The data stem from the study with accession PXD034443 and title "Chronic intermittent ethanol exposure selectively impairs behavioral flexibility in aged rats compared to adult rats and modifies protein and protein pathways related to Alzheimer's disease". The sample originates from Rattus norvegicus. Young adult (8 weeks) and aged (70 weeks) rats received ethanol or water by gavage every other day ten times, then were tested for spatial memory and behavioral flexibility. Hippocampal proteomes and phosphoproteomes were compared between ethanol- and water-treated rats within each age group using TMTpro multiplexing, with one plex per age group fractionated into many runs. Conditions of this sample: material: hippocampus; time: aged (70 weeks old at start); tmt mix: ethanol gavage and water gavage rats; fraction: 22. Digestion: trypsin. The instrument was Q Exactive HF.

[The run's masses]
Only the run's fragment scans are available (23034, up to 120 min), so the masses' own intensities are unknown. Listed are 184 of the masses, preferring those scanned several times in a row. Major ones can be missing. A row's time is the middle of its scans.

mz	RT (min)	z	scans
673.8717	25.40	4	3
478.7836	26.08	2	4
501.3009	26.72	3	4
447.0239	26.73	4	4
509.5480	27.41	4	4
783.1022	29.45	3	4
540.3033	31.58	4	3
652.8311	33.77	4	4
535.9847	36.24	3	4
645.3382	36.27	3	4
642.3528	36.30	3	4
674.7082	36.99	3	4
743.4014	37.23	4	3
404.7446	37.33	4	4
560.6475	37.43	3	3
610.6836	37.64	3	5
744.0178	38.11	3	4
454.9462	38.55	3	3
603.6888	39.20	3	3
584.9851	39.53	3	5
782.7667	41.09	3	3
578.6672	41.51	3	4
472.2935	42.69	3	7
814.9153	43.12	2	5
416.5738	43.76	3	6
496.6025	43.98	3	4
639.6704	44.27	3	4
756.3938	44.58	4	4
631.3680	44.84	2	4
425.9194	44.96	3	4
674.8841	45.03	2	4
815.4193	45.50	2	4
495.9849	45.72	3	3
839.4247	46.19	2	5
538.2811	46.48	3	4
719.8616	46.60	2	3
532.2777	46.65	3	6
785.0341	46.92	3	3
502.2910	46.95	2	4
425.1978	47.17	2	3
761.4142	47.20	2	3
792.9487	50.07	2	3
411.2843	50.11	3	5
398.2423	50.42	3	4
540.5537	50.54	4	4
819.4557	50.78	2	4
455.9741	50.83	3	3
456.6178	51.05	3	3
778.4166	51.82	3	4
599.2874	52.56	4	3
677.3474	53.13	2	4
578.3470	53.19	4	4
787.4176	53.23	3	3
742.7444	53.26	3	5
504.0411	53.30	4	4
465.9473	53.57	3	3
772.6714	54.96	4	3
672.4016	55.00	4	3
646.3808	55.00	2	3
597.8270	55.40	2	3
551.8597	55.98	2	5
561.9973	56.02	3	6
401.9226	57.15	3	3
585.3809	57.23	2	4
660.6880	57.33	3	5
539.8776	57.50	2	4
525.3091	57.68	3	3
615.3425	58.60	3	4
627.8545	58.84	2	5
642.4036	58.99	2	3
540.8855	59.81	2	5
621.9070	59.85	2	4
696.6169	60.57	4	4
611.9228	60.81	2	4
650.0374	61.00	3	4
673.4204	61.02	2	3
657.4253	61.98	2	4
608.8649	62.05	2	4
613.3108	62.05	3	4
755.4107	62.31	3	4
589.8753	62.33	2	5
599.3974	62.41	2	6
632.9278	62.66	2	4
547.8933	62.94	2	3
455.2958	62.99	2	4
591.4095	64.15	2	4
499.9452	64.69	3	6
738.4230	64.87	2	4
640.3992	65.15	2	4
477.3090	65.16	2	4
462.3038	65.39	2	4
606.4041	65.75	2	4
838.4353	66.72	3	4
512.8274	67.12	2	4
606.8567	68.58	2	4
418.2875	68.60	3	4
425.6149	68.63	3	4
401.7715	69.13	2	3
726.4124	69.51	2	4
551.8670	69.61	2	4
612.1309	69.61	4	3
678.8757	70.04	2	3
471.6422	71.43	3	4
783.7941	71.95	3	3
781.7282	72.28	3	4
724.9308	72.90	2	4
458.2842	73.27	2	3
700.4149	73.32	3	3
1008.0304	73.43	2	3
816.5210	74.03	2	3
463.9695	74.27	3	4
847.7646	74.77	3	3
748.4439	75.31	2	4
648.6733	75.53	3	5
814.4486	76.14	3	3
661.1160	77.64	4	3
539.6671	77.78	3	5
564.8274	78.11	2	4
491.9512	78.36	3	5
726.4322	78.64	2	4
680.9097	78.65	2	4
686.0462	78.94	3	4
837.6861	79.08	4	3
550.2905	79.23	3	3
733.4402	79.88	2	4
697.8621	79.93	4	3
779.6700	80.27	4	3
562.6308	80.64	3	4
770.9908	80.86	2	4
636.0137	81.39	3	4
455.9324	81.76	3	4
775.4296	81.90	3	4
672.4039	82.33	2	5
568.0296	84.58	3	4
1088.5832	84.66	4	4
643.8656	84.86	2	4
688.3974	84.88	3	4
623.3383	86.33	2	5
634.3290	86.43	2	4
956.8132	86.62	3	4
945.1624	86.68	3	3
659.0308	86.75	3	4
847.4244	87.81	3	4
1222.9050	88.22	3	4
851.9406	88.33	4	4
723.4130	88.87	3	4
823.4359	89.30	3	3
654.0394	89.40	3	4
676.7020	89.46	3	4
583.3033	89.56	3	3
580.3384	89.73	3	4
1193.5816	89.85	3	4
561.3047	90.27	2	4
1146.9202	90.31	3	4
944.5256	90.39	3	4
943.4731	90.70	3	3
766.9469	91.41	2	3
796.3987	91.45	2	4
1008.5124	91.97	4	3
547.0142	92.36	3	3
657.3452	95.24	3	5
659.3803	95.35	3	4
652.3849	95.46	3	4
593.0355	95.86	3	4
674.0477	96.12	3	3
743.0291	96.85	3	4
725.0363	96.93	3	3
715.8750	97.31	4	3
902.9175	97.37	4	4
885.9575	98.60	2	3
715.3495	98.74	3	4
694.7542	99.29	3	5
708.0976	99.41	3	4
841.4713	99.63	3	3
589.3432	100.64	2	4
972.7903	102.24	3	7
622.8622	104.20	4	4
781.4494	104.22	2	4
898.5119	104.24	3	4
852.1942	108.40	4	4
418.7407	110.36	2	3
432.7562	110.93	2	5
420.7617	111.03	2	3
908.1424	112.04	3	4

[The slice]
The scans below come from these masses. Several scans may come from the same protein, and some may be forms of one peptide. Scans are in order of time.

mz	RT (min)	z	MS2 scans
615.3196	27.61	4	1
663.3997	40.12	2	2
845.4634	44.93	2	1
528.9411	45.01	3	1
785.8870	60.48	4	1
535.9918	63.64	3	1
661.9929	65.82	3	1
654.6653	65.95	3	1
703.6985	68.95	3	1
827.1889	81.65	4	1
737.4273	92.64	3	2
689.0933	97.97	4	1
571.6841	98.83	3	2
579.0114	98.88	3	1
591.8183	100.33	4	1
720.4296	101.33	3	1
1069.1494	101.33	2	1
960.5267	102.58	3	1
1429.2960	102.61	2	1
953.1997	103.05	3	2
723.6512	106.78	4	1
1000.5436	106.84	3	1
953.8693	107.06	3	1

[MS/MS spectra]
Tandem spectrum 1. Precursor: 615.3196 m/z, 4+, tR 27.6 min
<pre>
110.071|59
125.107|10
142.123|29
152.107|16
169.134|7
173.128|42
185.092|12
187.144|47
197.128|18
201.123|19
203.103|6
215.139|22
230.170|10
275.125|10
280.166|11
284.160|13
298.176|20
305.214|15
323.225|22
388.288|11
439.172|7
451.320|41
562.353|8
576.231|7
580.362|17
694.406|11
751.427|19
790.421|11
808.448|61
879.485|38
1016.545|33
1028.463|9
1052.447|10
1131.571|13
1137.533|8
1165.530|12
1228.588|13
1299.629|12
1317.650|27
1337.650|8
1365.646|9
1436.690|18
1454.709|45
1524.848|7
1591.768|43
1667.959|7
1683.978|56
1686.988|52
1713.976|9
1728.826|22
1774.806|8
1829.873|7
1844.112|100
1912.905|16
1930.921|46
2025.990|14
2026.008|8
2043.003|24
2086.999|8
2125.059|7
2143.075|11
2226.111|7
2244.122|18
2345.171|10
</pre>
Sequences that fit:
* LTTVLTTHHHWDHAGGNEK[TMTpro], 99%
Fragment assignments:
451.320,y1 +K[TMTpro]
580.362,y2 +E
694.406,y3 +N
751.427,y4 +G
808.448,y5 +G
879.485,y6 +A
1016.545,y7 +H
1131.571,y8 +D
1317.650,y9 +W
1454.709,y10 +H
1591.768,y11 +H
1728.826,y12 +H
1829.873,y13 +T
1930.921,y14 +T
2143.075,y16 +VL
2244.122,y17 +T
2345.171,y18 +T
215.139,b2 +LT
562.353,y2-H2O
1299.629,y9-H2O
1436.690,y10-H2O
1912.905,y14-H2O
2025.990,y15-H2O
2125.059,y16-H2O
2226.111,y17-H2O
197.128,b2-H2O
298.176,b3-H2O
187.144,a2
173.128,int. TV-CO
185.092,int. TT-H2O
201.123,int. TV
203.103,int. TT
275.125,int. HH
439.172,int. HWD
576.231,int. HHWD
110.071,Imm-H
305.214,whole tag

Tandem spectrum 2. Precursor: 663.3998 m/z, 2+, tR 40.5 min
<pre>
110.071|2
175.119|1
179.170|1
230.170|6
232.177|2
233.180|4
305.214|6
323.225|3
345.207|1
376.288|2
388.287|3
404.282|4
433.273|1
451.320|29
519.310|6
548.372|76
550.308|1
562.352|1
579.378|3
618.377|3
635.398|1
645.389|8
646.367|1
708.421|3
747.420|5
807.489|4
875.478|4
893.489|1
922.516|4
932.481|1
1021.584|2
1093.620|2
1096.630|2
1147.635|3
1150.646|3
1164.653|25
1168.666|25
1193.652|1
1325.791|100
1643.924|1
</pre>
Sequences that fit:
* [TMTpro]-IGSESPK[TMTpro], 30%
* [TMTpro]-LGSESPK[TMTpro], 30%
Leucine and isoleucine cannot be told apart here.
Fragment assignments, taking the likeliest candidate:
451.320,y1 +K[TMTpro]
548.372,y2 +P
635.398,y3 +S
562.352,b3 +[TMTpro]-IGS
875.478,b6 +ESP
618.377,y3-NH3
747.420,y4-NH3
1325.791,p
305.214,whole tag

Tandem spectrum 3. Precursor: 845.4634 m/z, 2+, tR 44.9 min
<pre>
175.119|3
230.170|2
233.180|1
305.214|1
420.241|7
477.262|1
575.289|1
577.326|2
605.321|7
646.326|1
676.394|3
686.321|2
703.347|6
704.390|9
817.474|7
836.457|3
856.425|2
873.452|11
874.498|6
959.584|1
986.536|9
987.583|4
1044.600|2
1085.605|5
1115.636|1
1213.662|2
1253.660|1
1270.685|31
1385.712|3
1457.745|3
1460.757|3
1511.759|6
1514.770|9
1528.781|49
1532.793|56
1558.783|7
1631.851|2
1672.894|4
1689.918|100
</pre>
Sequences that fit:
* [TMTpro]-DGQVIGIGAGQQSR, 99%
Fragment assignments:
175.119,y1 +R
575.289,y5
646.326,y6 +A
703.347,y7 +G
873.452,y9 +GI
986.536,y10 +I
1085.605,y11 +V
1213.662,y12 +Q
1270.685,y13 +G
420.241,b1 +[TMTpro]-D
477.262,b2 +G
605.321,b3 +Q
704.390,b4 +V
817.474,b5 +I
874.498,b6 +G
987.583,b7 +I
1044.600,b8 +G
1115.636,b9 +A
686.321,y7-NH3
856.425,y9-NH3
1253.660,y13-NH3
577.326,a3
676.394,a4
959.584,a7
836.457,p-H2O++
1689.918,p
305.214,whole tag

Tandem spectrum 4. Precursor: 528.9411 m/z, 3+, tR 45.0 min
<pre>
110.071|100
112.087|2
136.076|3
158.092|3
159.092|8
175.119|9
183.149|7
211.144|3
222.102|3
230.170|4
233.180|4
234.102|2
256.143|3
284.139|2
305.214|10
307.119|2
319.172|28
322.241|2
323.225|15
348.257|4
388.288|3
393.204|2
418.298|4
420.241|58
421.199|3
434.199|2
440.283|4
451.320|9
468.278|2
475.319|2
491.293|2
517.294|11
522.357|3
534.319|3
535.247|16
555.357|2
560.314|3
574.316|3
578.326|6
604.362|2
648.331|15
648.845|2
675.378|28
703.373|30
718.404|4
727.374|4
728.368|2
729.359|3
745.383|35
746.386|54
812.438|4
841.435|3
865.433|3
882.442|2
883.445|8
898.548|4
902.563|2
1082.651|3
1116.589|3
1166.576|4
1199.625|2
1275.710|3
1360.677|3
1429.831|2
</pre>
Sequences that fit:
* [TMTpro]-DPWHPLTDGSR, 99%
Fragment assignments:
175.119,y1 +R
319.172,y3 +GS
434.199,y4 +D
535.247,y5 +T
648.331,y6 +L
745.383,y7 +P
882.442,y8 +H
420.241,b1 +[TMTpro]-D
517.294,b2 +P
703.373,b3 +W
158.092,y1-NH3
727.374,y7-H2O
675.378,a3
183.149,int. PL-CO
211.144,int. PL
256.143,int. PW-CO
284.139,int. PW
421.199,int. PWH
110.071,Imm-H
112.087,Imm-R-NH3
159.092,Imm-W
305.214,whole tag

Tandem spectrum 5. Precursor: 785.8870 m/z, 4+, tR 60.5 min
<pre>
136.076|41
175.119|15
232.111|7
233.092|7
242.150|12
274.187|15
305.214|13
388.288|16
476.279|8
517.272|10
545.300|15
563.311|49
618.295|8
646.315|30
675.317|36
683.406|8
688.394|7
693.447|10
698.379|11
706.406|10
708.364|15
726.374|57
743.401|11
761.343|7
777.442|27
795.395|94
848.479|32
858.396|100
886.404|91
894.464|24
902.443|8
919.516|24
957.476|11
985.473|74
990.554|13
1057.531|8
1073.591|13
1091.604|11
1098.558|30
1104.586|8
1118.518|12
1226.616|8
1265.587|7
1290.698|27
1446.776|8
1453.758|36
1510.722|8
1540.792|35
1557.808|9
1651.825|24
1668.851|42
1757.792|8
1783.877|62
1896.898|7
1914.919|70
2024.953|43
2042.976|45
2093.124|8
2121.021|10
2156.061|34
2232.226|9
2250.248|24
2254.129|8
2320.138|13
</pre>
Sequences that fit:
* [TMTpro]-NGSYC[Carbamidomethyl]VLQMDQSYK[TMTpro]PDENEVR, 99%
Fragment assignments:
175.119,y1 +R
274.187,y2 +V
517.272,y4 +NE
646.315,y5 +E
761.343,y6 +D
858.396,y7 +P
1290.698,y8 +K[TMTpro]
1453.758,y9 +Y
1540.792,y10 +S
1668.851,y11 +Q
1783.877,y12 +D
1914.919,y13 +M
2042.976,y14 +Q
2156.061,y15 +L
476.279,b2 +[TMTpro]-NG
563.311,b3 +S
726.374,b4 +Y
886.404,b5 +C[Carbamidomethyl]
985.473,b6 +V
1098.558,b7 +L
1226.616,b8 +Q
1651.825,y11-NH3
1896.898,y13-H2O
2024.953,y14-H2O
545.300,b3-H2O
708.364,b4-H2O
698.379,a4
957.476,a6
242.150,int. LQ
683.406,int. SYK[TMTpro]
136.076,Imm-Y
305.214,whole tag

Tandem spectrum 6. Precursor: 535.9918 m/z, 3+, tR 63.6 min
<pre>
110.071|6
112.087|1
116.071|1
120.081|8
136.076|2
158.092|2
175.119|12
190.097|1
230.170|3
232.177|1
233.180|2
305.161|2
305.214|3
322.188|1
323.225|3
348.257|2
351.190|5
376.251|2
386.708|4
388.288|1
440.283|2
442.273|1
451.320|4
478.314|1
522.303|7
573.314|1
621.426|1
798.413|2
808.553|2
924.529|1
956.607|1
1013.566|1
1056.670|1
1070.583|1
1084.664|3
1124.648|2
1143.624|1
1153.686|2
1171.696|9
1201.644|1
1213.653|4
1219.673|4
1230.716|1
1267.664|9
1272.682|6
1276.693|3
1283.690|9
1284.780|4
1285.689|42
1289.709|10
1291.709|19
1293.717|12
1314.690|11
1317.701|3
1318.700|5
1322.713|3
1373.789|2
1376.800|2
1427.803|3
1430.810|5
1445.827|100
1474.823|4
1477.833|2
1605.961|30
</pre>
Sequences that fit:
* [TMTpro]-AK[TMTpro]FESLFR, 99%
Fragment assignments:
175.119,y1 +R
322.188,y2 +F
522.303,y4 +SL
798.413,y6 +FE
1230.716,y7 +K[TMTpro]
376.251,b1 +[TMTpro]-A
808.553,b2 +K[TMTpro]
478.314,b3++ +F
1084.664,b4 +E
1171.696,b5 +S
1284.780,b6 +L
158.092,y1-NH3
305.161,y2-NH3
1153.686,b5-H2O
348.257,a1
1056.670,a4
1605.961,p
112.087,Imm-R-NH3
120.081,Imm-F
305.214,whole tag

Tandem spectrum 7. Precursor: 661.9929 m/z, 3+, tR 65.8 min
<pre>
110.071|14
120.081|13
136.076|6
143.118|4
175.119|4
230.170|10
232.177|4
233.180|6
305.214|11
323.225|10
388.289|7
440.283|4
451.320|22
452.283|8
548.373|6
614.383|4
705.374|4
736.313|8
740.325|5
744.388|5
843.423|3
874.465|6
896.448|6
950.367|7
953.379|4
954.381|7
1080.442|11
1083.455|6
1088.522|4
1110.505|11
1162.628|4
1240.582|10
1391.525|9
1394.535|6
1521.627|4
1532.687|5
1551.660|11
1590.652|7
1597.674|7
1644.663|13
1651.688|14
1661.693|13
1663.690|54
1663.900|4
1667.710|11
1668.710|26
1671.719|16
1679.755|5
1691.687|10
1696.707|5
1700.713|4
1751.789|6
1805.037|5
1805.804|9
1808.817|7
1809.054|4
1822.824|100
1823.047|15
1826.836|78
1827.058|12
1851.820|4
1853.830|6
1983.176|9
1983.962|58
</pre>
Sequences that fit:
* [TMTpro]-FYEGTADEMYK[TMTpro] and a sodium ion in place of a proton (+21.982 Da), position not fixed by the fragments, 40%
Fragment assignments:
451.320,y1 +K[TMTpro]
614.383,y2 +Y
874.465,y4 +EM
1240.582,y8
1532.687,y10 +YE
452.283,b1 +[TMTpro]-F
744.388,b3 +YE
1110.505,b7
1983.962,p
120.081,Imm-F
136.076,Imm-Y
305.214,whole tag

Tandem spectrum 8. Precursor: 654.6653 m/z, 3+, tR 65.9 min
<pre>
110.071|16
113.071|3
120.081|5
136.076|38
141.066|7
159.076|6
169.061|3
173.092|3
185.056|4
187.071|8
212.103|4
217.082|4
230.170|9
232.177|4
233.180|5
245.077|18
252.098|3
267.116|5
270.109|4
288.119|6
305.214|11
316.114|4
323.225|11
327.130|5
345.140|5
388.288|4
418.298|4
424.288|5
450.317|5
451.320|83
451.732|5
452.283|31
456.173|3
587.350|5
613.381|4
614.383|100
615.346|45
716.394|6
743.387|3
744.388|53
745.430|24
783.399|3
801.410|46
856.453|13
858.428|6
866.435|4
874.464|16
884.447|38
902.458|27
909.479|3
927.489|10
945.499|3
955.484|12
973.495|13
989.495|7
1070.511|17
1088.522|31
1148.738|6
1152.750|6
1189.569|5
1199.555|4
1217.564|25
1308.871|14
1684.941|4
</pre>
Sequences that fit:
* [TMTpro]-FYEGTADEMYK[TMTpro], 99%
Fragment assignments:
451.320,y1 +K[TMTpro]
614.383,y2 +Y
745.430,y3 +M
874.464,y4 +E
989.495,y5 +D
452.283,b1 +[TMTpro]-F
615.346,b2 +Y
744.388,b3 +E
801.410,b4 +G
902.458,b5 +T
973.495,b6 +A
1088.522,b7 +D
1217.564,b8 +E
856.453,y4-H2O
783.399,b4-H2O
884.447,b5-H2O
955.484,b6-H2O
1070.511,b7-H2O
1199.555,b8-H2O
424.288,a1
587.350,a2
716.394,a3
945.499,a6
1189.569,a8
141.066,int. GT-H2O
159.076,int. GT
169.061,int. EG-H2O
173.092,int. TA
187.071,int. EG
217.082,int. DE-CO
245.077,int. DE
270.109,int. EGT-H2O
288.119,int. EGT
316.114,int. ADE
345.140,int. GTAD
120.081,Imm-F
136.076,Imm-Y
305.214,whole tag

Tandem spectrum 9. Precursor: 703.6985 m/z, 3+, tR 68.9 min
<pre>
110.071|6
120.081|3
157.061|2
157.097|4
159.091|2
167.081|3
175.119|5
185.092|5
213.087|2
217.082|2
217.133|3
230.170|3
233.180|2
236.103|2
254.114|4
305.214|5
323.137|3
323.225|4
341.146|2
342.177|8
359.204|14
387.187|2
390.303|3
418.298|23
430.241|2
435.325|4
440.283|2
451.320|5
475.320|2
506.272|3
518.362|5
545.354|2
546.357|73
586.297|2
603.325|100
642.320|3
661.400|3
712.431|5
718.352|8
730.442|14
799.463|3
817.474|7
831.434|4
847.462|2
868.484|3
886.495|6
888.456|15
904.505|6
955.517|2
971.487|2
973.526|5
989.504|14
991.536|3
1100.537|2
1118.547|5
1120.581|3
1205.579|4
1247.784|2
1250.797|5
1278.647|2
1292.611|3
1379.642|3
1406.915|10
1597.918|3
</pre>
Sequences that fit:
* [TMTpro]-LQPSSSSETGLDPFPSR, 99%
Fragment assignments:
175.119,y1 +R
359.204,y3 +PS
506.272,y4 +F
603.325,y5 +P
718.352,y6 +D
831.434,y7 +L
888.456,y8 +G
989.504,y9 +T
1118.547,y10 +E
1205.579,y11 +S
1292.611,y12 +S
1379.642,y13 +S
418.298,b1 +[TMTpro]-L
546.357,b2 +Q
730.442,b4 +PS
817.474,b5 +S
904.505,b6 +S
991.536,b7 +S
1120.581,b8 +E
1278.647,b10 +TG
342.177,y3-NH3
586.297,y5-NH3
971.487,y9-H2O
1100.537,y10-H2O
712.431,b4-H2O
799.463,b5-H2O
886.495,b6-H2O
973.526,b7-H2O
390.303,a1
518.362,a2
157.097,int. PS-CO
167.081,int. PS-H2O
185.092,int. PS
213.087,int. DP
217.082,int. SE
387.187,int. TGLD
120.081,Imm-F
305.214,whole tag

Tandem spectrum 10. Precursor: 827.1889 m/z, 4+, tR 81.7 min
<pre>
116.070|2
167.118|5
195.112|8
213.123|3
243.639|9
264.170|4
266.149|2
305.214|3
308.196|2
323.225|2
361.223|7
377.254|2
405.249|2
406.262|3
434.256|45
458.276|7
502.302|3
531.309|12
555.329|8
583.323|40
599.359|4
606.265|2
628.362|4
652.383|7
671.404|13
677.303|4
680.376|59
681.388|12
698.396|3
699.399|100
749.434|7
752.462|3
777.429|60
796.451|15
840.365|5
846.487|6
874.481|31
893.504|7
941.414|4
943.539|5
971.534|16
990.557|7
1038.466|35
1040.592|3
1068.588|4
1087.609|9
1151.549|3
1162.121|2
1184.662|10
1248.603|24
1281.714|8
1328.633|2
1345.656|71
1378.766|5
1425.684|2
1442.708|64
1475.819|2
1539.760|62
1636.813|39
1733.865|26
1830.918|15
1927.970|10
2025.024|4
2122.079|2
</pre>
Sequences that fit:
* [TMTpro]-EPPAPPPPPPPPPPPPPPPLPTYASC[Carbamidomethyl]SPR, 99%
Fragment assignments:
606.265,y5
677.303,y6 +A
840.365,y7 +Y
941.414,y8 +T
1038.466,y9 +P
1151.549,y10 +L
1248.603,y11 +P
1345.656,y12 +P
1442.708,y13 +P
1539.760,y14 +P
1636.813,y15 +P
1733.865,y16 +P
1830.918,y17 +P
1927.970,y18 +P
2025.024,y19 +P
2122.079,y20 +P
434.256,b1 +[TMTpro]-E
531.309,b2 +P
628.362,b3 +P
699.399,b4 +A
796.451,b5 +P
893.504,b6 +P
990.557,b7 +P
1087.609,b8 +P
1184.662,b9 +P
1281.714,b10 +P
1378.766,b11 +P
1475.819,b12 +P
1328.633,y12-NH3
1425.684,y13-NH3
681.388,b4-H2O
406.262,a1
671.404,a4
167.118,int. PP-CO
195.112,int. PP
266.149,int. PPA
308.196,int. PPL
405.249,int. PPPL
502.302,int. PPPPL
583.323,int. PPPPPP
599.359,int. PPPPPL
305.214,whole tag

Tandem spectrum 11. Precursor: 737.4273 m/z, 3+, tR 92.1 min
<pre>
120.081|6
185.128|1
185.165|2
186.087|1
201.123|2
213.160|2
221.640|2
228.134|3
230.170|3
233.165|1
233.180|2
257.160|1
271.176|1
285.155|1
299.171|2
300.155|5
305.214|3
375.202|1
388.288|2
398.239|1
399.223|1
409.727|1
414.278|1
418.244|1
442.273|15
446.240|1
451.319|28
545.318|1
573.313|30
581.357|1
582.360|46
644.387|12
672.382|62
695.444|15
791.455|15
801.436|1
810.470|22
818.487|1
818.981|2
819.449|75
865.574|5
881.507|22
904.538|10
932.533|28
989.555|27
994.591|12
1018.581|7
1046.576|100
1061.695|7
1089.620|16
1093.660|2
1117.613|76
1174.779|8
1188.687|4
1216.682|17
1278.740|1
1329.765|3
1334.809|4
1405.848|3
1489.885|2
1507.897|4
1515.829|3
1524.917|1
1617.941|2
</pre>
Sequences that fit:
* [TMTpro]-HMVFLGGAVLADIMK[TMTpro], 99%
Fragment assignments:
451.319,y1 +K[TMTpro]
582.360,y2 +M
695.444,y3 +I
810.470,y4 +D
881.507,y5 +A
994.591,y6 +L
1093.660,y7 +V
1278.740,y10 +GGA
442.273,b1 +[TMTpro]-H
221.640,b1++
573.313,b2 +M
672.382,b3 +V
819.449,b4 +F
932.533,b5 +L
989.555,b6 +G
1046.576,b7 +G
1117.613,b8 +A
1216.682,b9 +V
1329.765,b10 +L
1515.829,b12 +AD
801.436,b4-H2O
414.278,a1
545.318,a2
644.387,a3
791.455,a4
904.538,a5
1018.581,a7
1089.620,a8
1188.687,a9
185.128,int. LA
185.165,int. VL-CO
186.087,int. GGA
213.160,int. VL
228.134,int. LGG
285.155,int. GGAV
299.171,int. LGGA
300.155,int. LAD
375.202,int. FLGG
399.223,int. VLAD
120.081,Imm-F
305.214,whole tag

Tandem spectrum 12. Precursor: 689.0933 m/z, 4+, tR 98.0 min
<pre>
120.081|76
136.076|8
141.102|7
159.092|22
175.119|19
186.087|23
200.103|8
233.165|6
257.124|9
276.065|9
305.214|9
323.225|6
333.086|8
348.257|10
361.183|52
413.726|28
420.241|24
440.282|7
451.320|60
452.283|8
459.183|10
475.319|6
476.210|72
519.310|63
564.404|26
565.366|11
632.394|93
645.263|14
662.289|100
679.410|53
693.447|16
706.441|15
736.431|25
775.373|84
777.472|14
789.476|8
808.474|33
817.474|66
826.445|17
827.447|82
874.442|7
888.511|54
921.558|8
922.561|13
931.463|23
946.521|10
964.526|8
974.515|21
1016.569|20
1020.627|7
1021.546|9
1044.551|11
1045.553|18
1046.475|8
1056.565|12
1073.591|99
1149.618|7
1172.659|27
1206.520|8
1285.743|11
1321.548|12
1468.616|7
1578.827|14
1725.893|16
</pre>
Sequences that fit:
* [TMTpro]-DVLGQAQGVLFDC[Carbamidomethyl]DGVLWN[Deamidated]GER, 99%
Fragment assignments:
175.119,y1 +R
361.183,y3 +GE
476.210,y4 +N[Deamidated]
662.289,y5 +W
775.373,y6 +L
874.442,y7 +V
931.463,y8 +G
1206.520,y10 +C[Carbamidomethyl]D
1321.548,y11 +D
1468.616,y12 +F
420.241,b1 +[TMTpro]-D
519.310,b2 +V
632.394,b3 +L
817.474,b5 +GQ
888.511,b6 +A
1016.569,b7 +Q
1073.591,b8 +G
1172.659,b9 +V
1285.743,b10 +L
459.183,y4-NH3
645.263,y5-NH3
1056.565,b8-NH3
789.476,a5
186.087,int. GQ
200.103,int. QA
257.124,int. GQA
276.065,int. DC[Carbamidomethyl]
333.086,int. C[Carbamidomethyl]DG
120.081,Imm-F
159.092,Imm-W
305.214,whole tag

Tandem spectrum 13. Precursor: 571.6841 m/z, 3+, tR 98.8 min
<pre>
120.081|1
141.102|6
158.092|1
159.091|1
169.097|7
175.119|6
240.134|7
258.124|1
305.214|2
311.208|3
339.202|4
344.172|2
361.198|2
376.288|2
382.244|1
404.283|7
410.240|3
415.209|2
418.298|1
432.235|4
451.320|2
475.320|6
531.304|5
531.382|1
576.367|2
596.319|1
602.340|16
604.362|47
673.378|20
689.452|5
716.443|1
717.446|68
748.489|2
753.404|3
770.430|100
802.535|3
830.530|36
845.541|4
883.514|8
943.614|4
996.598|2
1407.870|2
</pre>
Sequences that fit:
* [TMTpro]-VAELLLPAAVAWR, 99%
Fragment assignments:
175.119,y1 +R
361.198,y2 +W
432.235,y3 +A
531.304,y4 +V
602.340,y5 +A
673.378,y6 +A
770.430,y7 +P
883.514,y8 +L
996.598,y9 +L
404.283,b1 +[TMTpro]-V
475.320,b2 +A
604.362,b3 +E
717.446,b4 +L
830.530,b5 +L
943.614,b6 +L
158.092,y1-NH3
344.172,y2-NH3
415.209,y3-NH3
753.404,y7-NH3
376.288,a1
576.367,a3
689.452,a4
802.535,a5
141.102,int. PA-CO
169.097,int. PA
240.134,int. PAA
258.124,int. AW
339.202,int. PAAV
410.240,int. PAAVA
596.319,int. PAAVAW
159.091,Imm-W
305.214,whole tag

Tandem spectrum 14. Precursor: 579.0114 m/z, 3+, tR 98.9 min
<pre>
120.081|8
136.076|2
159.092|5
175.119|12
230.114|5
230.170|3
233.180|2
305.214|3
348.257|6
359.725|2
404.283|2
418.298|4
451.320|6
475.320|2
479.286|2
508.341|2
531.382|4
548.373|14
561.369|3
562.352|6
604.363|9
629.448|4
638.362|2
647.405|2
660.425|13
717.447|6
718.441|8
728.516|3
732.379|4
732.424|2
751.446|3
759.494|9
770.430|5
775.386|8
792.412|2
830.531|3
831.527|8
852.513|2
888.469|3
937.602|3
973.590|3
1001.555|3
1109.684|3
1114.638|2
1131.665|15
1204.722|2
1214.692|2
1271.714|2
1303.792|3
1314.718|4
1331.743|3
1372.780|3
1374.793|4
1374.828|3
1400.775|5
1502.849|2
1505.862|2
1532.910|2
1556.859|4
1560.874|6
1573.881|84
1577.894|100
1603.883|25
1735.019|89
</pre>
Sequences that fit: not identified

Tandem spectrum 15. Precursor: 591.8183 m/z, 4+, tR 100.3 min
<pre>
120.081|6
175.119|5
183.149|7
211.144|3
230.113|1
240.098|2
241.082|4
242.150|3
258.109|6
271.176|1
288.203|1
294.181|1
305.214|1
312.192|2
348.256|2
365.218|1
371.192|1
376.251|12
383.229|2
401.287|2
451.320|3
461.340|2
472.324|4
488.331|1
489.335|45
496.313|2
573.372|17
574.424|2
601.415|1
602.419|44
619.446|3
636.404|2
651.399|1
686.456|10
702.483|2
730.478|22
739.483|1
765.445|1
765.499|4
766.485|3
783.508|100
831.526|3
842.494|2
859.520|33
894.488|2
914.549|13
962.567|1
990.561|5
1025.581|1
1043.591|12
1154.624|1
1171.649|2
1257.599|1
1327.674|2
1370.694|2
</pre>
Sequences that fit:
* [TMTpro]-ALFEEVPELLTEAEK[TMTpro], carrying a calcium ion in place of two protons (+37.947 Da) at an undetermined site, 90%
Fragment assignments:
451.320,y1 +K[TMTpro]
651.399,y3 +AE
376.251,b1 +[TMTpro]-A
489.335,b2 +L
636.404,b3 +F
765.445,b4 +E
894.488,b5 +E
1257.599,b8 +VPE[Cation:Ca]
1370.694,b9 +L
348.256,a1
461.340,a2
120.081,Imm-F
305.214,whole tag

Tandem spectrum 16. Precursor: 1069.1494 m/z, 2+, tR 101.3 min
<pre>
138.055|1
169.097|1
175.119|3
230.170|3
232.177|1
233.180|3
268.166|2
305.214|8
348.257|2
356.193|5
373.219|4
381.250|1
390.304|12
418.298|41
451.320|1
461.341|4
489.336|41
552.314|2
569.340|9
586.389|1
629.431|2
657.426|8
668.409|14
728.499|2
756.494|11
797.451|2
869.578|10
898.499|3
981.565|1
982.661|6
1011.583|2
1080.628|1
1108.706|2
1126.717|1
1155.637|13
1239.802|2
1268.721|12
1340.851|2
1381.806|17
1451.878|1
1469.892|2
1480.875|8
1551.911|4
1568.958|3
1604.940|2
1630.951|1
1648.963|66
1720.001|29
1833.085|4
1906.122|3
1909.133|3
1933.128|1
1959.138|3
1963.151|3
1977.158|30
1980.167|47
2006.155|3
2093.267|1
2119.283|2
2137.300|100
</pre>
Sequences that fit:
* [TMTpro]-LAPAVLLSGLTEVPVPTR, 99%
Fragment assignments:
175.119,y1 +R
373.219,y3 +PT
569.340,y5 +PV
668.409,y6 +V
797.451,y7 +E
898.499,y8 +T
1011.583,y9 +L
1155.637,y11 +SG
1268.721,y12 +L
1381.806,y13 +L
1480.875,y14 +V
1551.911,y15 +A
1648.963,y16 +P
1720.001,y17 +A
418.298,b1 +[TMTpro]-L
489.336,b2 +A
586.389,b3 +P
657.426,b4 +A
756.494,b5 +V
869.578,b6 +L
982.661,b7 +L
1126.717,b9 +SG
1239.802,b10 +L
1340.851,b11 +T
1469.892,b12 +E
1568.958,b13 +V
356.193,y3-NH3
552.314,y5-NH3
1630.951,y16-H2O
1108.706,b9-H2O
1451.878,b12-H2O
390.304,a1
461.341,a2
629.431,a4
728.499,a5
2137.300,p
169.097,int. AP
268.166,int. PAV
381.250,int. PAVL
305.214,whole tag

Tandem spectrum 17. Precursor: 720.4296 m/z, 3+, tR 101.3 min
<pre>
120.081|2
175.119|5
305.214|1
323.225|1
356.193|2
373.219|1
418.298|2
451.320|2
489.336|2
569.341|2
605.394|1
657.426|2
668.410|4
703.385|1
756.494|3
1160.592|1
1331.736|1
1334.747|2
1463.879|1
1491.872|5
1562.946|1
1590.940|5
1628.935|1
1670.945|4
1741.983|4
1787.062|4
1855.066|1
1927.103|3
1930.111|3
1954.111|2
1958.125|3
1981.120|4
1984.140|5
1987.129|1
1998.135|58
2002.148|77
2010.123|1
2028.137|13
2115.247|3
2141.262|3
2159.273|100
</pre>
Sequences that fit:
* [TMTpro]-LAPAVLLSGLTEVPVPTR with a sodium ion in place of a proton (+21.982 Da) (unlocalised), 40%
Fragment assignments:
175.119,y1 +R
373.219,y3 +PT
569.341,y5 +PV
668.410,y6 +V
1670.945,y16
1741.983,y17 +A
418.298,b1 +[TMTpro]-L
489.336,b2 +A
657.426,b4 +PA
756.494,b5 +V
1491.872,b12
1590.940,b13 +V
1787.062,b15 +PV
356.193,y3-NH3
1160.592,y11-NH3
1463.879,a12
1562.946,a13
2159.273,p
305.214,whole tag

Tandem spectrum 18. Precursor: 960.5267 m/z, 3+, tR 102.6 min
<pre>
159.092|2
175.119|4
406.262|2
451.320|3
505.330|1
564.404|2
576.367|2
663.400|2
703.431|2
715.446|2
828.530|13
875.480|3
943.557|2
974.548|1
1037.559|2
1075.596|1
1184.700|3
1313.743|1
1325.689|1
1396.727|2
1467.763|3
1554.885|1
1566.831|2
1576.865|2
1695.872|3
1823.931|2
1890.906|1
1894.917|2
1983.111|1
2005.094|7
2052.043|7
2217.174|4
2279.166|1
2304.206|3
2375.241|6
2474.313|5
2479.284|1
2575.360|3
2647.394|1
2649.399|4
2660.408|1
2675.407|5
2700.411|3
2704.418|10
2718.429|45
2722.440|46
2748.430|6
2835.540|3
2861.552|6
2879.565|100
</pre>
Sequences that fit:
* [TMTpro]-TVASPDVTVEAAVEQIDIGGVTLLR and a sodium ion in place of a proton (+21.982 Da), position not fixed by the fragments, 90%
Fragment assignments:
175.119,y1 +R
715.446,y7
828.530,y8 +I
943.557,y9 +D
1184.700,y11 +QI
1313.743,y12 +E
1554.885,y15 +AAV
2005.094,y19
2217.174,y21 +PD
2304.206,y22 +S
2375.241,y23 +A
2474.313,y24 +V
406.262,b1 +[TMTpro]-T
505.330,b2 +V
576.367,b3 +A
663.400,b4 +S
875.480,b6 +PD
974.548,b7 +V
1075.596,b8 +T
1325.689,b10 +VE[Cation:Na]
1396.727,b11 +A
1467.763,b12 +A
1566.831,b13 +V
1695.872,b14 +E
1823.931,b15 +Q
2052.043,b17 +ID
2279.166,b20 +IGG
2479.284,b22 +VT
2575.360,b23-NH3
2879.565,p

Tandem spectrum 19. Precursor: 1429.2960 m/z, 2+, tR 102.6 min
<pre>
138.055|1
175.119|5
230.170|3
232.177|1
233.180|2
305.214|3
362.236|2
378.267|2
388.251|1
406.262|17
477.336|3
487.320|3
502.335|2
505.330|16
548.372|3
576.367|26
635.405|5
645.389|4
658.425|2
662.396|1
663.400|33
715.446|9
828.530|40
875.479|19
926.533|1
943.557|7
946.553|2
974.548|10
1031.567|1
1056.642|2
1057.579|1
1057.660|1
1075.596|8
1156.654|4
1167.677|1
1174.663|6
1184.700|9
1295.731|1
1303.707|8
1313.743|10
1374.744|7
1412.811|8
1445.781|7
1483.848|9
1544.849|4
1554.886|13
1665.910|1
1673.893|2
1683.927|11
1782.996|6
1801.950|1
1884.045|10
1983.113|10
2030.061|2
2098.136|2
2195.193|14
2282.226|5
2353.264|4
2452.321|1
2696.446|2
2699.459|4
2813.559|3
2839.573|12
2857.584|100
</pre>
Against scan 18, this peptide measures about 21.98 Da lighter. The peaks in common include that scan's b8, y1, y7, y8, y9, y11, y12 and y15. Shifted by that mass: scan 18's b10 to 1303.707, b11 to 1374.744, b12 to 1445.781, b13 to 1544.849, b14 to 1673.893.
Sequences that fit:
* [TMTpro]-TVASPDVTVEAAVEQIDIGGVTLLR, 99%
Fragment assignments:
175.119,y1 +R
502.335,y4 +TLL
658.425,y6 +GV
715.446,y7 +G
828.530,y8 +I
943.557,y9 +D
1056.642,y10 +I
1184.700,y11 +Q
1313.743,y12 +E
1412.811,y13 +V
1483.848,y14 +A
1554.886,y15 +A
1683.927,y16 +E
1782.996,y17 +V
1884.045,y18 +T
1983.113,y19 +V
2098.136,y20 +D
2195.193,y21 +P
2282.226,y22 +S
2353.264,y23 +A
2452.321,y24 +V
406.262,b1 +[TMTpro]-T
505.330,b2 +V
576.367,b3 +A
663.400,b4 +S
875.479,b6 +PD
974.548,b7 +V
1075.596,b8 +T
1174.663,b9 +V
1303.707,b10 +E
1374.744,b11 +A
1445.781,b12 +A
1544.849,b13 +V
1673.893,b14 +E
1801.950,b15 +Q
2030.061,b17 +ID
926.533,y9-NH3
1167.677,y11-NH3
1295.731,y12-H2O
1665.910,y16-H2O
487.320,b2-H2O
645.389,b4-H2O
1057.579,b8-H2O
1156.654,b9-H2O
378.267,a1
477.336,a2
548.372,a3
635.405,a4
946.553,a7
2857.584,p
305.214,whole tag

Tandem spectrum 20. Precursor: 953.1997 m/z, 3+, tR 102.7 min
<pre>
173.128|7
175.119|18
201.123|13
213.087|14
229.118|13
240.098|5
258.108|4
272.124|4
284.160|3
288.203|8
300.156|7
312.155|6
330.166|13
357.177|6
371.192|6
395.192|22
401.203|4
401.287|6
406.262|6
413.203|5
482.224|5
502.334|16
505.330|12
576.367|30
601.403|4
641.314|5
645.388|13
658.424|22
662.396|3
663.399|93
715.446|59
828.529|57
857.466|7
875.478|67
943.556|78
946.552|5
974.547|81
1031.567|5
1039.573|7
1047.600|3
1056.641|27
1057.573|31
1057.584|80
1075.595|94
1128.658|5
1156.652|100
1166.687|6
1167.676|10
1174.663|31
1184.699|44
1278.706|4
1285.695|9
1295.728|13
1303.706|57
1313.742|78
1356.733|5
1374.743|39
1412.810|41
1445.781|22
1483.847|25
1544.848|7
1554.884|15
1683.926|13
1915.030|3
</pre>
Same neutral mass as scan 19, in a different charge state and at about the same time. Recurring here: that scan's y9, y10, y11, y12, y13, y14, y15 and y16.
Sequences that fit:
* [TMTpro]-TVASPDVTVEAAVEQIDIGGVTLLR, 99%
Fragment assignments:
175.119,y1 +R
288.203,y2 +L
401.287,y3 +L
502.334,y4 +T
601.403,y5 +V
658.424,y6 +G
715.446,y7 +G
828.529,y8 +I
943.556,y9 +D
1056.641,y10 +I
1184.699,y11 +Q
1313.742,y12 +E
1412.810,y13 +V
1483.847,y14 +A
1554.884,y15 +A
1683.926,y16 +E
406.262,b1 +[TMTpro]-T
505.330,b2 +V
576.367,b3 +A
663.399,b4 +S
875.478,b6 +PD
974.547,b7 +V
1075.595,b8 +T
1174.663,b9 +V
1303.706,b10 +E
1374.743,b11 +A
1445.781,b12 +A
1544.848,b13 +V
1915.030,b16 +EQI
1166.687,y11-H2O
1167.676,y11-NH3
1295.728,y12-H2O
645.388,b4-H2O
857.466,b6-H2O
1057.584,b8-H2O
1156.652,b9-H2O
1285.695,b10-H2O
1356.733,b11-H2O
946.552,a7
1047.600,a8
173.128,int. VT-CO
201.123,int. VT
213.087,int. PD
229.118,int. VE
240.098,int. EQ-H2O
258.108,int. EQ
272.124,int. EAA
300.156,int. VEA
312.155,int. PDV
330.166,int. TVE
357.177,int. VEQ
371.192,int. EQI
401.203,int. TVEA
413.203,int. PDVT
641.314,int. PDVTVE

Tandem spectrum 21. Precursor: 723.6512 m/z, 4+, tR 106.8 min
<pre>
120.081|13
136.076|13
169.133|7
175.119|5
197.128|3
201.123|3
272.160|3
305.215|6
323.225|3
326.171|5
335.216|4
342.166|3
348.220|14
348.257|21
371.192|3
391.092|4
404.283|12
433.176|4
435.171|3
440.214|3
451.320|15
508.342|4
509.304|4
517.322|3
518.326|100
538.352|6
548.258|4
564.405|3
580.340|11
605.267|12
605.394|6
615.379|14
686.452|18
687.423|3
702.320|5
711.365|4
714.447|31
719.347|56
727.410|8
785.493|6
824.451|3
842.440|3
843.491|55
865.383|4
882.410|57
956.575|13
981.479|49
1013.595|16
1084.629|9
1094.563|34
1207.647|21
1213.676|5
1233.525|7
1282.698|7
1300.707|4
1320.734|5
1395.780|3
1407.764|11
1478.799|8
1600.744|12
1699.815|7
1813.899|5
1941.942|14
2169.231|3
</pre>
Sequences that fit:
* [TMTpro]-VNPVEIGAESLASLLIVYPW[Dioxidation]TQR, 85%
Fragment assignments:
175.119,y1 +R
719.347,y5
882.410,y6 +Y
981.479,y7 +V
1094.563,y8 +I
1207.647,y9 +L
1320.734,y10 +L
1407.764,y11 +S
1478.799,y12 +A
404.283,b1 +[TMTpro]-V
518.326,b2 +N
615.379,b3 +P
714.447,b4 +V
843.491,b5 +E
956.575,b6 +I
1013.595,b7 +G
1084.629,b8 +A
1213.676,b9 +E
1300.707,b10 +S
605.267,y4-NH3
702.320,y5-NH3
865.383,y6-NH3
1282.698,b10-H2O
1395.780,b11-H2O
686.452,a4
169.133,int. PV-CO
197.128,int. PV
201.123,int. SL
272.160,int. SLA
326.171,int. PVE
371.192,int. EIGA
440.214,int. NPVE
136.076,Imm-Y
305.215,whole tag

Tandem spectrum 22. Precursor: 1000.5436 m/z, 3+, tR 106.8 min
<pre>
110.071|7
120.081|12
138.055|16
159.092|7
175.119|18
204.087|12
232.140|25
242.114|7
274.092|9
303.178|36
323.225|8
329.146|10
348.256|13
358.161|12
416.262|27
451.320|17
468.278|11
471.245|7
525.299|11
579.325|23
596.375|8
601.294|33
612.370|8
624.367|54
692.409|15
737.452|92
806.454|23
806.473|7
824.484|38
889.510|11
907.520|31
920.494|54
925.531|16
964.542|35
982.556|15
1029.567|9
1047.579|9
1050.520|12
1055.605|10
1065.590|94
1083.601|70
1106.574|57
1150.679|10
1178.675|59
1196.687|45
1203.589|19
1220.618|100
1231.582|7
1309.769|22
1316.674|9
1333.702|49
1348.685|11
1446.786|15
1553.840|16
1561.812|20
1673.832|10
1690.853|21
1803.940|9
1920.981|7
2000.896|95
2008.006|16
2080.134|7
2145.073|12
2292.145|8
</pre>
Sequences that fit:
* [TMTpro]-YGVISTGTLIEDLLNWNNLYIAGR, 99%
Fragment assignments:
175.119,y1 +R
232.140,y2 +G
303.178,y3 +A
416.262,y4 +I
579.325,y5 +Y
692.409,y6 +L
806.454,y7 +N
920.494,y8 +N
1106.574,y9 +W
1220.618,y10 +N
1333.702,y11 +L
1446.786,y12 +L
1561.812,y13 +D
1690.853,y14 +E
1803.940,y15 +I
468.278,b1 +[TMTpro]-Y
525.299,b2 +G
624.367,b3 +V
737.452,b4 +I
824.484,b5 +S
925.531,b6 +T
982.556,b7 +G
1083.601,b8 +T
1196.687,b9 +L
1309.769,b10 +I
1553.840,b12 +ED
2080.134,b16
1203.589,y10-NH3
1316.674,y11-NH3
1673.832,y14-NH3
806.473,b5-H2O
907.520,b6-H2O
964.542,b7-H2O
1065.590,b8-H2O
1178.675,b9-H2O
596.375,a3
1055.605,a8
358.161,int. IED
471.245,int. LIED
159.092,Imm-W

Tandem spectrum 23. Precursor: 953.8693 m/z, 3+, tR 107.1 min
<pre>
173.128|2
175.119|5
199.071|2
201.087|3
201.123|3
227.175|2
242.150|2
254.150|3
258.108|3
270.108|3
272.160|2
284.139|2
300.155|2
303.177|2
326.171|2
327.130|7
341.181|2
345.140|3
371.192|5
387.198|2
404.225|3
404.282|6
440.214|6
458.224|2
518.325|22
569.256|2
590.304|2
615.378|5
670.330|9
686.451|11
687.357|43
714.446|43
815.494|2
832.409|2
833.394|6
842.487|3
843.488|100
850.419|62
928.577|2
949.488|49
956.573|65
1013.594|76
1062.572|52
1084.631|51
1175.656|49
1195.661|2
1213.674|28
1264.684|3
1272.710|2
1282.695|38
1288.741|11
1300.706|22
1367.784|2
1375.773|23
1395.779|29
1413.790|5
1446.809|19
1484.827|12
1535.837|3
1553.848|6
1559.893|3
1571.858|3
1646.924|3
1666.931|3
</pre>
Relative to scan 21, this peptide measures about 31.99 Da lighter. The peaks in common include scan 21's b4, b5, b6, b7, b8, b9, b10 and y1. Shifted by that mass: that scan's y5 to 687.357, y6 to 850.419, y7 to 949.488, y8 to 1062.572, y9 to 1175.656.
Sequences that fit:
* [TMTpro]-VNPVEIGAESLASLLIVYPWTQR, 99%
Fragment assignments:
175.119,y1 +R
303.177,y2 +Q
404.225,y3 +T
590.304,y4 +W
687.357,y5 +P
850.419,y6 +Y
949.488,y7 +V
1062.572,y8 +I
1175.656,y9 +L
1288.741,y10 +L
1375.773,y11 +S
1446.809,y12 +A
1559.893,y13 +L
1646.924,y14 +S
404.282,b1 +[TMTpro]-V
518.325,b2 +N
615.378,b3 +P
714.446,b4 +V
843.488,b5 +E
956.573,b6 +I
1013.594,b7 +G
1084.631,b8 +A
1213.674,b9 +E
1300.706,b10 +S
1413.790,b11 +L
1484.827,b12 +A
1571.858,b13 +S
387.198,y3-NH3
670.330,y5-NH3
832.409,y6-H2O
833.394,y6-NH3
1195.661,b9-H2O
1282.695,b10-H2O
1395.779,b11-H2O
1553.848,b13-H2O
1666.931,b14-H2O
686.451,a4
815.494,a5
928.577,a6
1272.710,a10
173.128,int. SL-CO
201.087,int. AE
201.123,int. SL
227.175,int. LL
242.150,int. IGA
254.150,int. SLA-H2O
258.108,int. GAE
272.160,int. SLA
284.139,int. PW
300.155,int. EIG
326.171,int. PVE
345.140,int. GAES
371.192,int. EIGA
440.214,int. NPVE

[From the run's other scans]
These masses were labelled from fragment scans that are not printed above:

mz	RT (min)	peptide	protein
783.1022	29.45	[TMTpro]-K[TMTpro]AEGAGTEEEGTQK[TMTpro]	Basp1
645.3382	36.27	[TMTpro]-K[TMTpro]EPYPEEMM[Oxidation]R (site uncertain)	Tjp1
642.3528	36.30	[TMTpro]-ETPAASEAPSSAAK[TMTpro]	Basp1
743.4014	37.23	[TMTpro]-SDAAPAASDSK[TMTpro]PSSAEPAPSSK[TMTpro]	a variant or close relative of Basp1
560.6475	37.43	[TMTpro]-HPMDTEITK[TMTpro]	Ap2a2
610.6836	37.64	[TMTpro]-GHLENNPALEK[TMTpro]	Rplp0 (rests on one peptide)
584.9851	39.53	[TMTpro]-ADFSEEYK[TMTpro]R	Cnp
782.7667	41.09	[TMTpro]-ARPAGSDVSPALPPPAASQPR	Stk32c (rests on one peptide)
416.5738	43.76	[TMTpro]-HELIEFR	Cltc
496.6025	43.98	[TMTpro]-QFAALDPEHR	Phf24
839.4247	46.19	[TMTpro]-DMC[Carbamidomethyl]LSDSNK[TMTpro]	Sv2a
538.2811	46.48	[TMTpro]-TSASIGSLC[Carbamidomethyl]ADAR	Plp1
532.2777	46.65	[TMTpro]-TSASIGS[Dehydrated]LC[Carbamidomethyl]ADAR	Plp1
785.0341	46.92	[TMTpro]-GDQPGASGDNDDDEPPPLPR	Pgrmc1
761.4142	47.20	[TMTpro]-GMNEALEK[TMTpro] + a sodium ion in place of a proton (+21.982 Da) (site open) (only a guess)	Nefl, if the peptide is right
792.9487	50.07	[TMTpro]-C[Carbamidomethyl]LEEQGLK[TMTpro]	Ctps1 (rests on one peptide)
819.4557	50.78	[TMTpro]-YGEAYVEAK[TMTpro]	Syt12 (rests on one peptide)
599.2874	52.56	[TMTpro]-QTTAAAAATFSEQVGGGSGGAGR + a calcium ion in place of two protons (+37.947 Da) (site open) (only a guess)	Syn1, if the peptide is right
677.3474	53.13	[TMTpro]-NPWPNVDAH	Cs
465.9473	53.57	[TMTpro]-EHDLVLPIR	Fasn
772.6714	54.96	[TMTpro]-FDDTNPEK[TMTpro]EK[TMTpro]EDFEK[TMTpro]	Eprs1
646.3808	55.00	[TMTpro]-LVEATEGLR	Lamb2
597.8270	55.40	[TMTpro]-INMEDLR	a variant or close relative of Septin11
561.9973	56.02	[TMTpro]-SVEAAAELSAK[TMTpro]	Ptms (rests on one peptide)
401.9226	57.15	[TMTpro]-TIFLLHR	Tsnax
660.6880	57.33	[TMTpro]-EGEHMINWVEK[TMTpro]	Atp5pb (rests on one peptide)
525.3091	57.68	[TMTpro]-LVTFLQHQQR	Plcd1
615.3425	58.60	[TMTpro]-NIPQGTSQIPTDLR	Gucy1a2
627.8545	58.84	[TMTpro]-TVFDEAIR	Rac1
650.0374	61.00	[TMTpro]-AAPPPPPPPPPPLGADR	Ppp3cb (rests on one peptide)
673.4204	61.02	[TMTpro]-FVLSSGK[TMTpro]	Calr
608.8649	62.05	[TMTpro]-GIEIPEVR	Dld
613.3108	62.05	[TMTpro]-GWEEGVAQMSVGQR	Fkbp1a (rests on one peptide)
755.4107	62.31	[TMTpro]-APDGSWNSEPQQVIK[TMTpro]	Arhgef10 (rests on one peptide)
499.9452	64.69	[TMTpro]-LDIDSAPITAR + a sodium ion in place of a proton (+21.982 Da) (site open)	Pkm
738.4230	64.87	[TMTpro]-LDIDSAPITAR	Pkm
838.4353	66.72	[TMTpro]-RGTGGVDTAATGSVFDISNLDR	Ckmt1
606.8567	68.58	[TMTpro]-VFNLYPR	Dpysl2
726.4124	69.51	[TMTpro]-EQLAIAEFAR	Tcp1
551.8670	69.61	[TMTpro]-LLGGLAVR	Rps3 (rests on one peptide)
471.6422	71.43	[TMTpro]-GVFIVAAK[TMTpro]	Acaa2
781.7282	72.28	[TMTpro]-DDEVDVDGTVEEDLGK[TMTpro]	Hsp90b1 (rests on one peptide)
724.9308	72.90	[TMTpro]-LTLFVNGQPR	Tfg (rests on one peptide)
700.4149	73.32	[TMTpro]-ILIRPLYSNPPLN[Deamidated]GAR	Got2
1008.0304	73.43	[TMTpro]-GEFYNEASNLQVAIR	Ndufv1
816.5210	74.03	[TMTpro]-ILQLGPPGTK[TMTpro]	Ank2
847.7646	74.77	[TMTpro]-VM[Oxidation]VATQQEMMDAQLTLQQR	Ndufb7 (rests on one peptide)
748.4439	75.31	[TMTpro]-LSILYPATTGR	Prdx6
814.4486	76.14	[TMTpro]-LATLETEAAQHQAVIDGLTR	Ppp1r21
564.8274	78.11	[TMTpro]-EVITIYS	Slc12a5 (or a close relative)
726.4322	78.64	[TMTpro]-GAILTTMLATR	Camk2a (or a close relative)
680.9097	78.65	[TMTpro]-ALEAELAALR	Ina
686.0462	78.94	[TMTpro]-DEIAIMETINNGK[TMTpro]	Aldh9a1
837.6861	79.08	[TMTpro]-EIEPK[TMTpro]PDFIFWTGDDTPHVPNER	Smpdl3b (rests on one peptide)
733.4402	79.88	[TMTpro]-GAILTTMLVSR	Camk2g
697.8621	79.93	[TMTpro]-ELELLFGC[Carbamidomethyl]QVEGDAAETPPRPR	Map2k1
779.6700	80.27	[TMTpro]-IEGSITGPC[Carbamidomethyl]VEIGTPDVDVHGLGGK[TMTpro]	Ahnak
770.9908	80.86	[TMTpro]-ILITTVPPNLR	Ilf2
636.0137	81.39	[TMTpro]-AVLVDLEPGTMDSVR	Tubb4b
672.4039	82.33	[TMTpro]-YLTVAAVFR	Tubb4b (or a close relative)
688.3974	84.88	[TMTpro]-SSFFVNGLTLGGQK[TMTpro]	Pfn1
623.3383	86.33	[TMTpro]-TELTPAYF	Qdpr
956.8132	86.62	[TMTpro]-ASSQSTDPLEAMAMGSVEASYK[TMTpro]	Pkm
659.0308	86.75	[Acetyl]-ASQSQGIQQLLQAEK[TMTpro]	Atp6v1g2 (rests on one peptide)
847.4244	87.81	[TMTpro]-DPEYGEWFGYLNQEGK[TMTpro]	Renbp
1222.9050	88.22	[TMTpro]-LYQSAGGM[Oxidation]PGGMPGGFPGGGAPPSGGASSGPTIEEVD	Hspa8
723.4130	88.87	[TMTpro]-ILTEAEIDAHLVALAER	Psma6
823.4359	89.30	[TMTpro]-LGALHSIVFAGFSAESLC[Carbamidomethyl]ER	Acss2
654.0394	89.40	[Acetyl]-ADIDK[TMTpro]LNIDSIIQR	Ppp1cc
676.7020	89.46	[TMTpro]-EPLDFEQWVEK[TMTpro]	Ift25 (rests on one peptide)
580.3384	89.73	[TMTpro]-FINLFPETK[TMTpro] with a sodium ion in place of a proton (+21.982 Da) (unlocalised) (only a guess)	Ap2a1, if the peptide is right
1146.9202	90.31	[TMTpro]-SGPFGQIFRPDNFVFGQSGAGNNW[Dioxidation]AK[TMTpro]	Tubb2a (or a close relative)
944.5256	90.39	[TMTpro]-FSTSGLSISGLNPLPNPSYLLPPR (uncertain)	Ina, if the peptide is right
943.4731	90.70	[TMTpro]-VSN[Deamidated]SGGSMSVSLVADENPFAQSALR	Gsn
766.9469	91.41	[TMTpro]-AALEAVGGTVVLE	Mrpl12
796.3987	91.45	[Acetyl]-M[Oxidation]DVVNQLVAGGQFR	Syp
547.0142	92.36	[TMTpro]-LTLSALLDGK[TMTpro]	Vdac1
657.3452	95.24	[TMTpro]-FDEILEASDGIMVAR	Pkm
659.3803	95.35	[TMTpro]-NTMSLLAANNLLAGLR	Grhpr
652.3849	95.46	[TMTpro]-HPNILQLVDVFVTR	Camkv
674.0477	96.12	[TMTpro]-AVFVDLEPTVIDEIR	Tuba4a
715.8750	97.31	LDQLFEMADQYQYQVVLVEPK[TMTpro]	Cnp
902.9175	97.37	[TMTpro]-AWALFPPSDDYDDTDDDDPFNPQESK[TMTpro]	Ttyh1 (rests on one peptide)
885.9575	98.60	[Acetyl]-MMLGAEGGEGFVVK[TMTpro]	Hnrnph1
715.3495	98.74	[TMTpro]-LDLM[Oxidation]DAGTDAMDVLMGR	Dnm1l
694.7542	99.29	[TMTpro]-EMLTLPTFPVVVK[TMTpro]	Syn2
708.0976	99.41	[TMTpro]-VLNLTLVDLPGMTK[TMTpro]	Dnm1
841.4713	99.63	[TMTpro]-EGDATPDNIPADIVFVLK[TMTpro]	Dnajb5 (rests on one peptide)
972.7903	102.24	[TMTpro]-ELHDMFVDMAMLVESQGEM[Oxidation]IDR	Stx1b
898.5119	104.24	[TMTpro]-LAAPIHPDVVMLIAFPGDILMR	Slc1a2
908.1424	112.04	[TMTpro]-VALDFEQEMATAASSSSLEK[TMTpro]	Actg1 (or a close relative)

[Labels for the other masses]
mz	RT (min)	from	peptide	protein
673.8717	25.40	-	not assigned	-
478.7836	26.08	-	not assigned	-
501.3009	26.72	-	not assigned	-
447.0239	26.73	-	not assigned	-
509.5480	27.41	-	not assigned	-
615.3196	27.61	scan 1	LTTVLTTHHHWDHAGGNEK[TMTpro]	Hagh
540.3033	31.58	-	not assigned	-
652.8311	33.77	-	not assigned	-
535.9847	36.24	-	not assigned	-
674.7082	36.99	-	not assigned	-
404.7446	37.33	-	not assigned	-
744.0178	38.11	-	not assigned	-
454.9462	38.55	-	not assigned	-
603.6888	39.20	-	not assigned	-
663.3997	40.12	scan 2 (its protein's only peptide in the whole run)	[TMTpro]-IGSESPK[TMTpro] (only a guess)	Wdfy4, if the peptide is right (rests on one peptide)
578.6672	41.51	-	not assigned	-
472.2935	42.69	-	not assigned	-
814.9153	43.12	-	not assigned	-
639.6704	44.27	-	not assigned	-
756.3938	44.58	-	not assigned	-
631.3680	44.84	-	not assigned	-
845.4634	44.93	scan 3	[TMTpro]-DGQVIGIGAGQQSR	Atic
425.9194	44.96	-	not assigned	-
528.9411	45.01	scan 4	[TMTpro]-DPWHPLTDGSR	Pdxp
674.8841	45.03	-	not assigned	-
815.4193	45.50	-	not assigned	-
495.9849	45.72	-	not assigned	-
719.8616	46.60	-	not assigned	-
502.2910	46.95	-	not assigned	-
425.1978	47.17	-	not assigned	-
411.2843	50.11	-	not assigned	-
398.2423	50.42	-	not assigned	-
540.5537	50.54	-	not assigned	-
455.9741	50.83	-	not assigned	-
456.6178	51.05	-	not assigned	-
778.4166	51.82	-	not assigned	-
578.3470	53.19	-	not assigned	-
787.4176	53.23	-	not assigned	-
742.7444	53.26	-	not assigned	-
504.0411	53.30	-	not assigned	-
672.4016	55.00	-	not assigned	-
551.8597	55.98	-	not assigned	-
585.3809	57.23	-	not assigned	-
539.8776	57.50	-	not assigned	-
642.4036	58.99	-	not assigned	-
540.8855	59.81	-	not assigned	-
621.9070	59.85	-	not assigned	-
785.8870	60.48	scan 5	[TMTpro]-NGSYC[Carbamidomethyl]VLQMDQSYK[TMTpro]PDENEVR	Atic
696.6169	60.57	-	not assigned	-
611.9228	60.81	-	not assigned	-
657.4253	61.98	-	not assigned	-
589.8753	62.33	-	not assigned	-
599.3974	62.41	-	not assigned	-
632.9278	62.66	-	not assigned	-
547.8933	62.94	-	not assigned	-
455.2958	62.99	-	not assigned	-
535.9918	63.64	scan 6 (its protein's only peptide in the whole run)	[TMTpro]-AK[TMTpro]FESLFR	Rcan1 (rests on one peptide)
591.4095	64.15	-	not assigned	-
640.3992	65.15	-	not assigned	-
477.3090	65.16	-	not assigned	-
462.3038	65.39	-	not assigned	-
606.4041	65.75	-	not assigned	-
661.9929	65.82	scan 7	[TMTpro]-FYEGTADEMYK[TMTpro] with a sodium ion in place of a proton (+21.982 Da); the site is not settled (only a guess)	Hagh, if the peptide is right
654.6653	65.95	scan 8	[TMTpro]-FYEGTADEMYK[TMTpro]	Hagh
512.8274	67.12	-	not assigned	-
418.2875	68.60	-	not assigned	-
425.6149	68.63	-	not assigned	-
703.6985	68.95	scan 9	[TMTpro]-LQPSSSSETGLDPFPSR	Atxn2l
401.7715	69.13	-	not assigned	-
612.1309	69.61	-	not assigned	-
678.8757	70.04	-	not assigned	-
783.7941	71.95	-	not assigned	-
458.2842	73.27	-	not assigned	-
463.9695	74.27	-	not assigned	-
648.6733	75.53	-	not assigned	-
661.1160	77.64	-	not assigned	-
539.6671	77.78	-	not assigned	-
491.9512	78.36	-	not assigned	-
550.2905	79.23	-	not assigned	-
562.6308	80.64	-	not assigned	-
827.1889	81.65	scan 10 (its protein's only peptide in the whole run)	[TMTpro]-EPPAPPPPPPPPPPPPPPPLPTYASC[Carbamidomethyl]SPR	Wipf3 (rests on one peptide)
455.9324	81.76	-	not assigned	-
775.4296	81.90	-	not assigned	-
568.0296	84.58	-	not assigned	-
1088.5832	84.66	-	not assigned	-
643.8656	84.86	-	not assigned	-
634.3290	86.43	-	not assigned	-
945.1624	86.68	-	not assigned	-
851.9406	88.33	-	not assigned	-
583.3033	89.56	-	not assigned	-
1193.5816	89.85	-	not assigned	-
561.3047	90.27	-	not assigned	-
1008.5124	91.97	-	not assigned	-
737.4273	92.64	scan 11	[TMTpro]-HMVFLGGAVLADIMK[TMTpro]	Actr2
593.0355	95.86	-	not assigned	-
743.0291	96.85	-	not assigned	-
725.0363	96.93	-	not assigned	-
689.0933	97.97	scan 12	[TMTpro]-DVLGQAQGVLFDC[Carbamidomethyl]DGVLWN[Deamidated]GER	Pdxp
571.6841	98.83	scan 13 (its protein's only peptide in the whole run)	[TMTpro]-VAELLLPAAVAWR	Qng1 (rests on one peptide)
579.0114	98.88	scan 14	not assigned	-
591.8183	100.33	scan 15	[TMTpro]-ALFEEVPELLTEAEK[TMTpro] with a calcium ion in place of two protons (+37.947 Da); the site is not settled	Atic
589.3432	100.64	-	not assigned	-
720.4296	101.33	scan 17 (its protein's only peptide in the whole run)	[TMTpro]-LAPAVLLSGLTEVPVPTR plus a sodium ion in place of a proton (+21.982 Da), site not determined (only a guess)	Slc4a7, if the peptide is right (rests on one peptide)
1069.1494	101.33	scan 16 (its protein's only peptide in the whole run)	[TMTpro]-LAPAVLLSGLTEVPVPTR	Slc4a7 (rests on one peptide)
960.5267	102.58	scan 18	[TMTpro]-TVASPDVTVEAAVEQIDIGGVTLLR with a sodium ion in place of a proton (+21.982 Da) (unlocalised)	Atic
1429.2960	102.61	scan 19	[TMTpro]-TVASPDVTVEAAVEQIDIGGVTLLR	Atic
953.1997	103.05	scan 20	[TMTpro]-TVASPDVTVEAAVEQIDIGGVTLLR	Atic
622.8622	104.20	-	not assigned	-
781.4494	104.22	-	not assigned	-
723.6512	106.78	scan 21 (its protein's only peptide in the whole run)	[TMTpro]-VNPVEIGAESLASLLIVYPW[Dioxidation]TQR	Hbb-b1 (rests on one peptide)
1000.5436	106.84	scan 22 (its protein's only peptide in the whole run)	[TMTpro]-YGVISTGTLIEDLLNWNNLYIAGR	Tamm41 (rests on one peptide)
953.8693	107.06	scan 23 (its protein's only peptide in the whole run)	[TMTpro]-VNPVEIGAESLASLLIVYPWTQR	Hbb-b1 (rests on one peptide)
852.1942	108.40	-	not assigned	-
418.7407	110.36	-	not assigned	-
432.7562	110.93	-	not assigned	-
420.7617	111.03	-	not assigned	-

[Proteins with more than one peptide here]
- Scans 1 and 8: 2 peptides of Hydroxyacylglutathione hydrolase, mitochondrial (Hagh, O35952). These scans cover residues 96-114 and 193-203 of its 309 residues. Scan 7 may belong here too.
- Scans 3, 5, 15, 18, 19 and 20: 4 peptides of Bifunctional purine biosynthesis protein ATIC (Atic, O35567). These scans cover residues 109-133, 359-379, 438-451 and 510-524 of its 592 residues.
- Scans 4 and 12: 2 peptides of Chronophin (Pdxp, Q8VD52). These scans cover residues 14-35 and 175-185 of its 309 residues.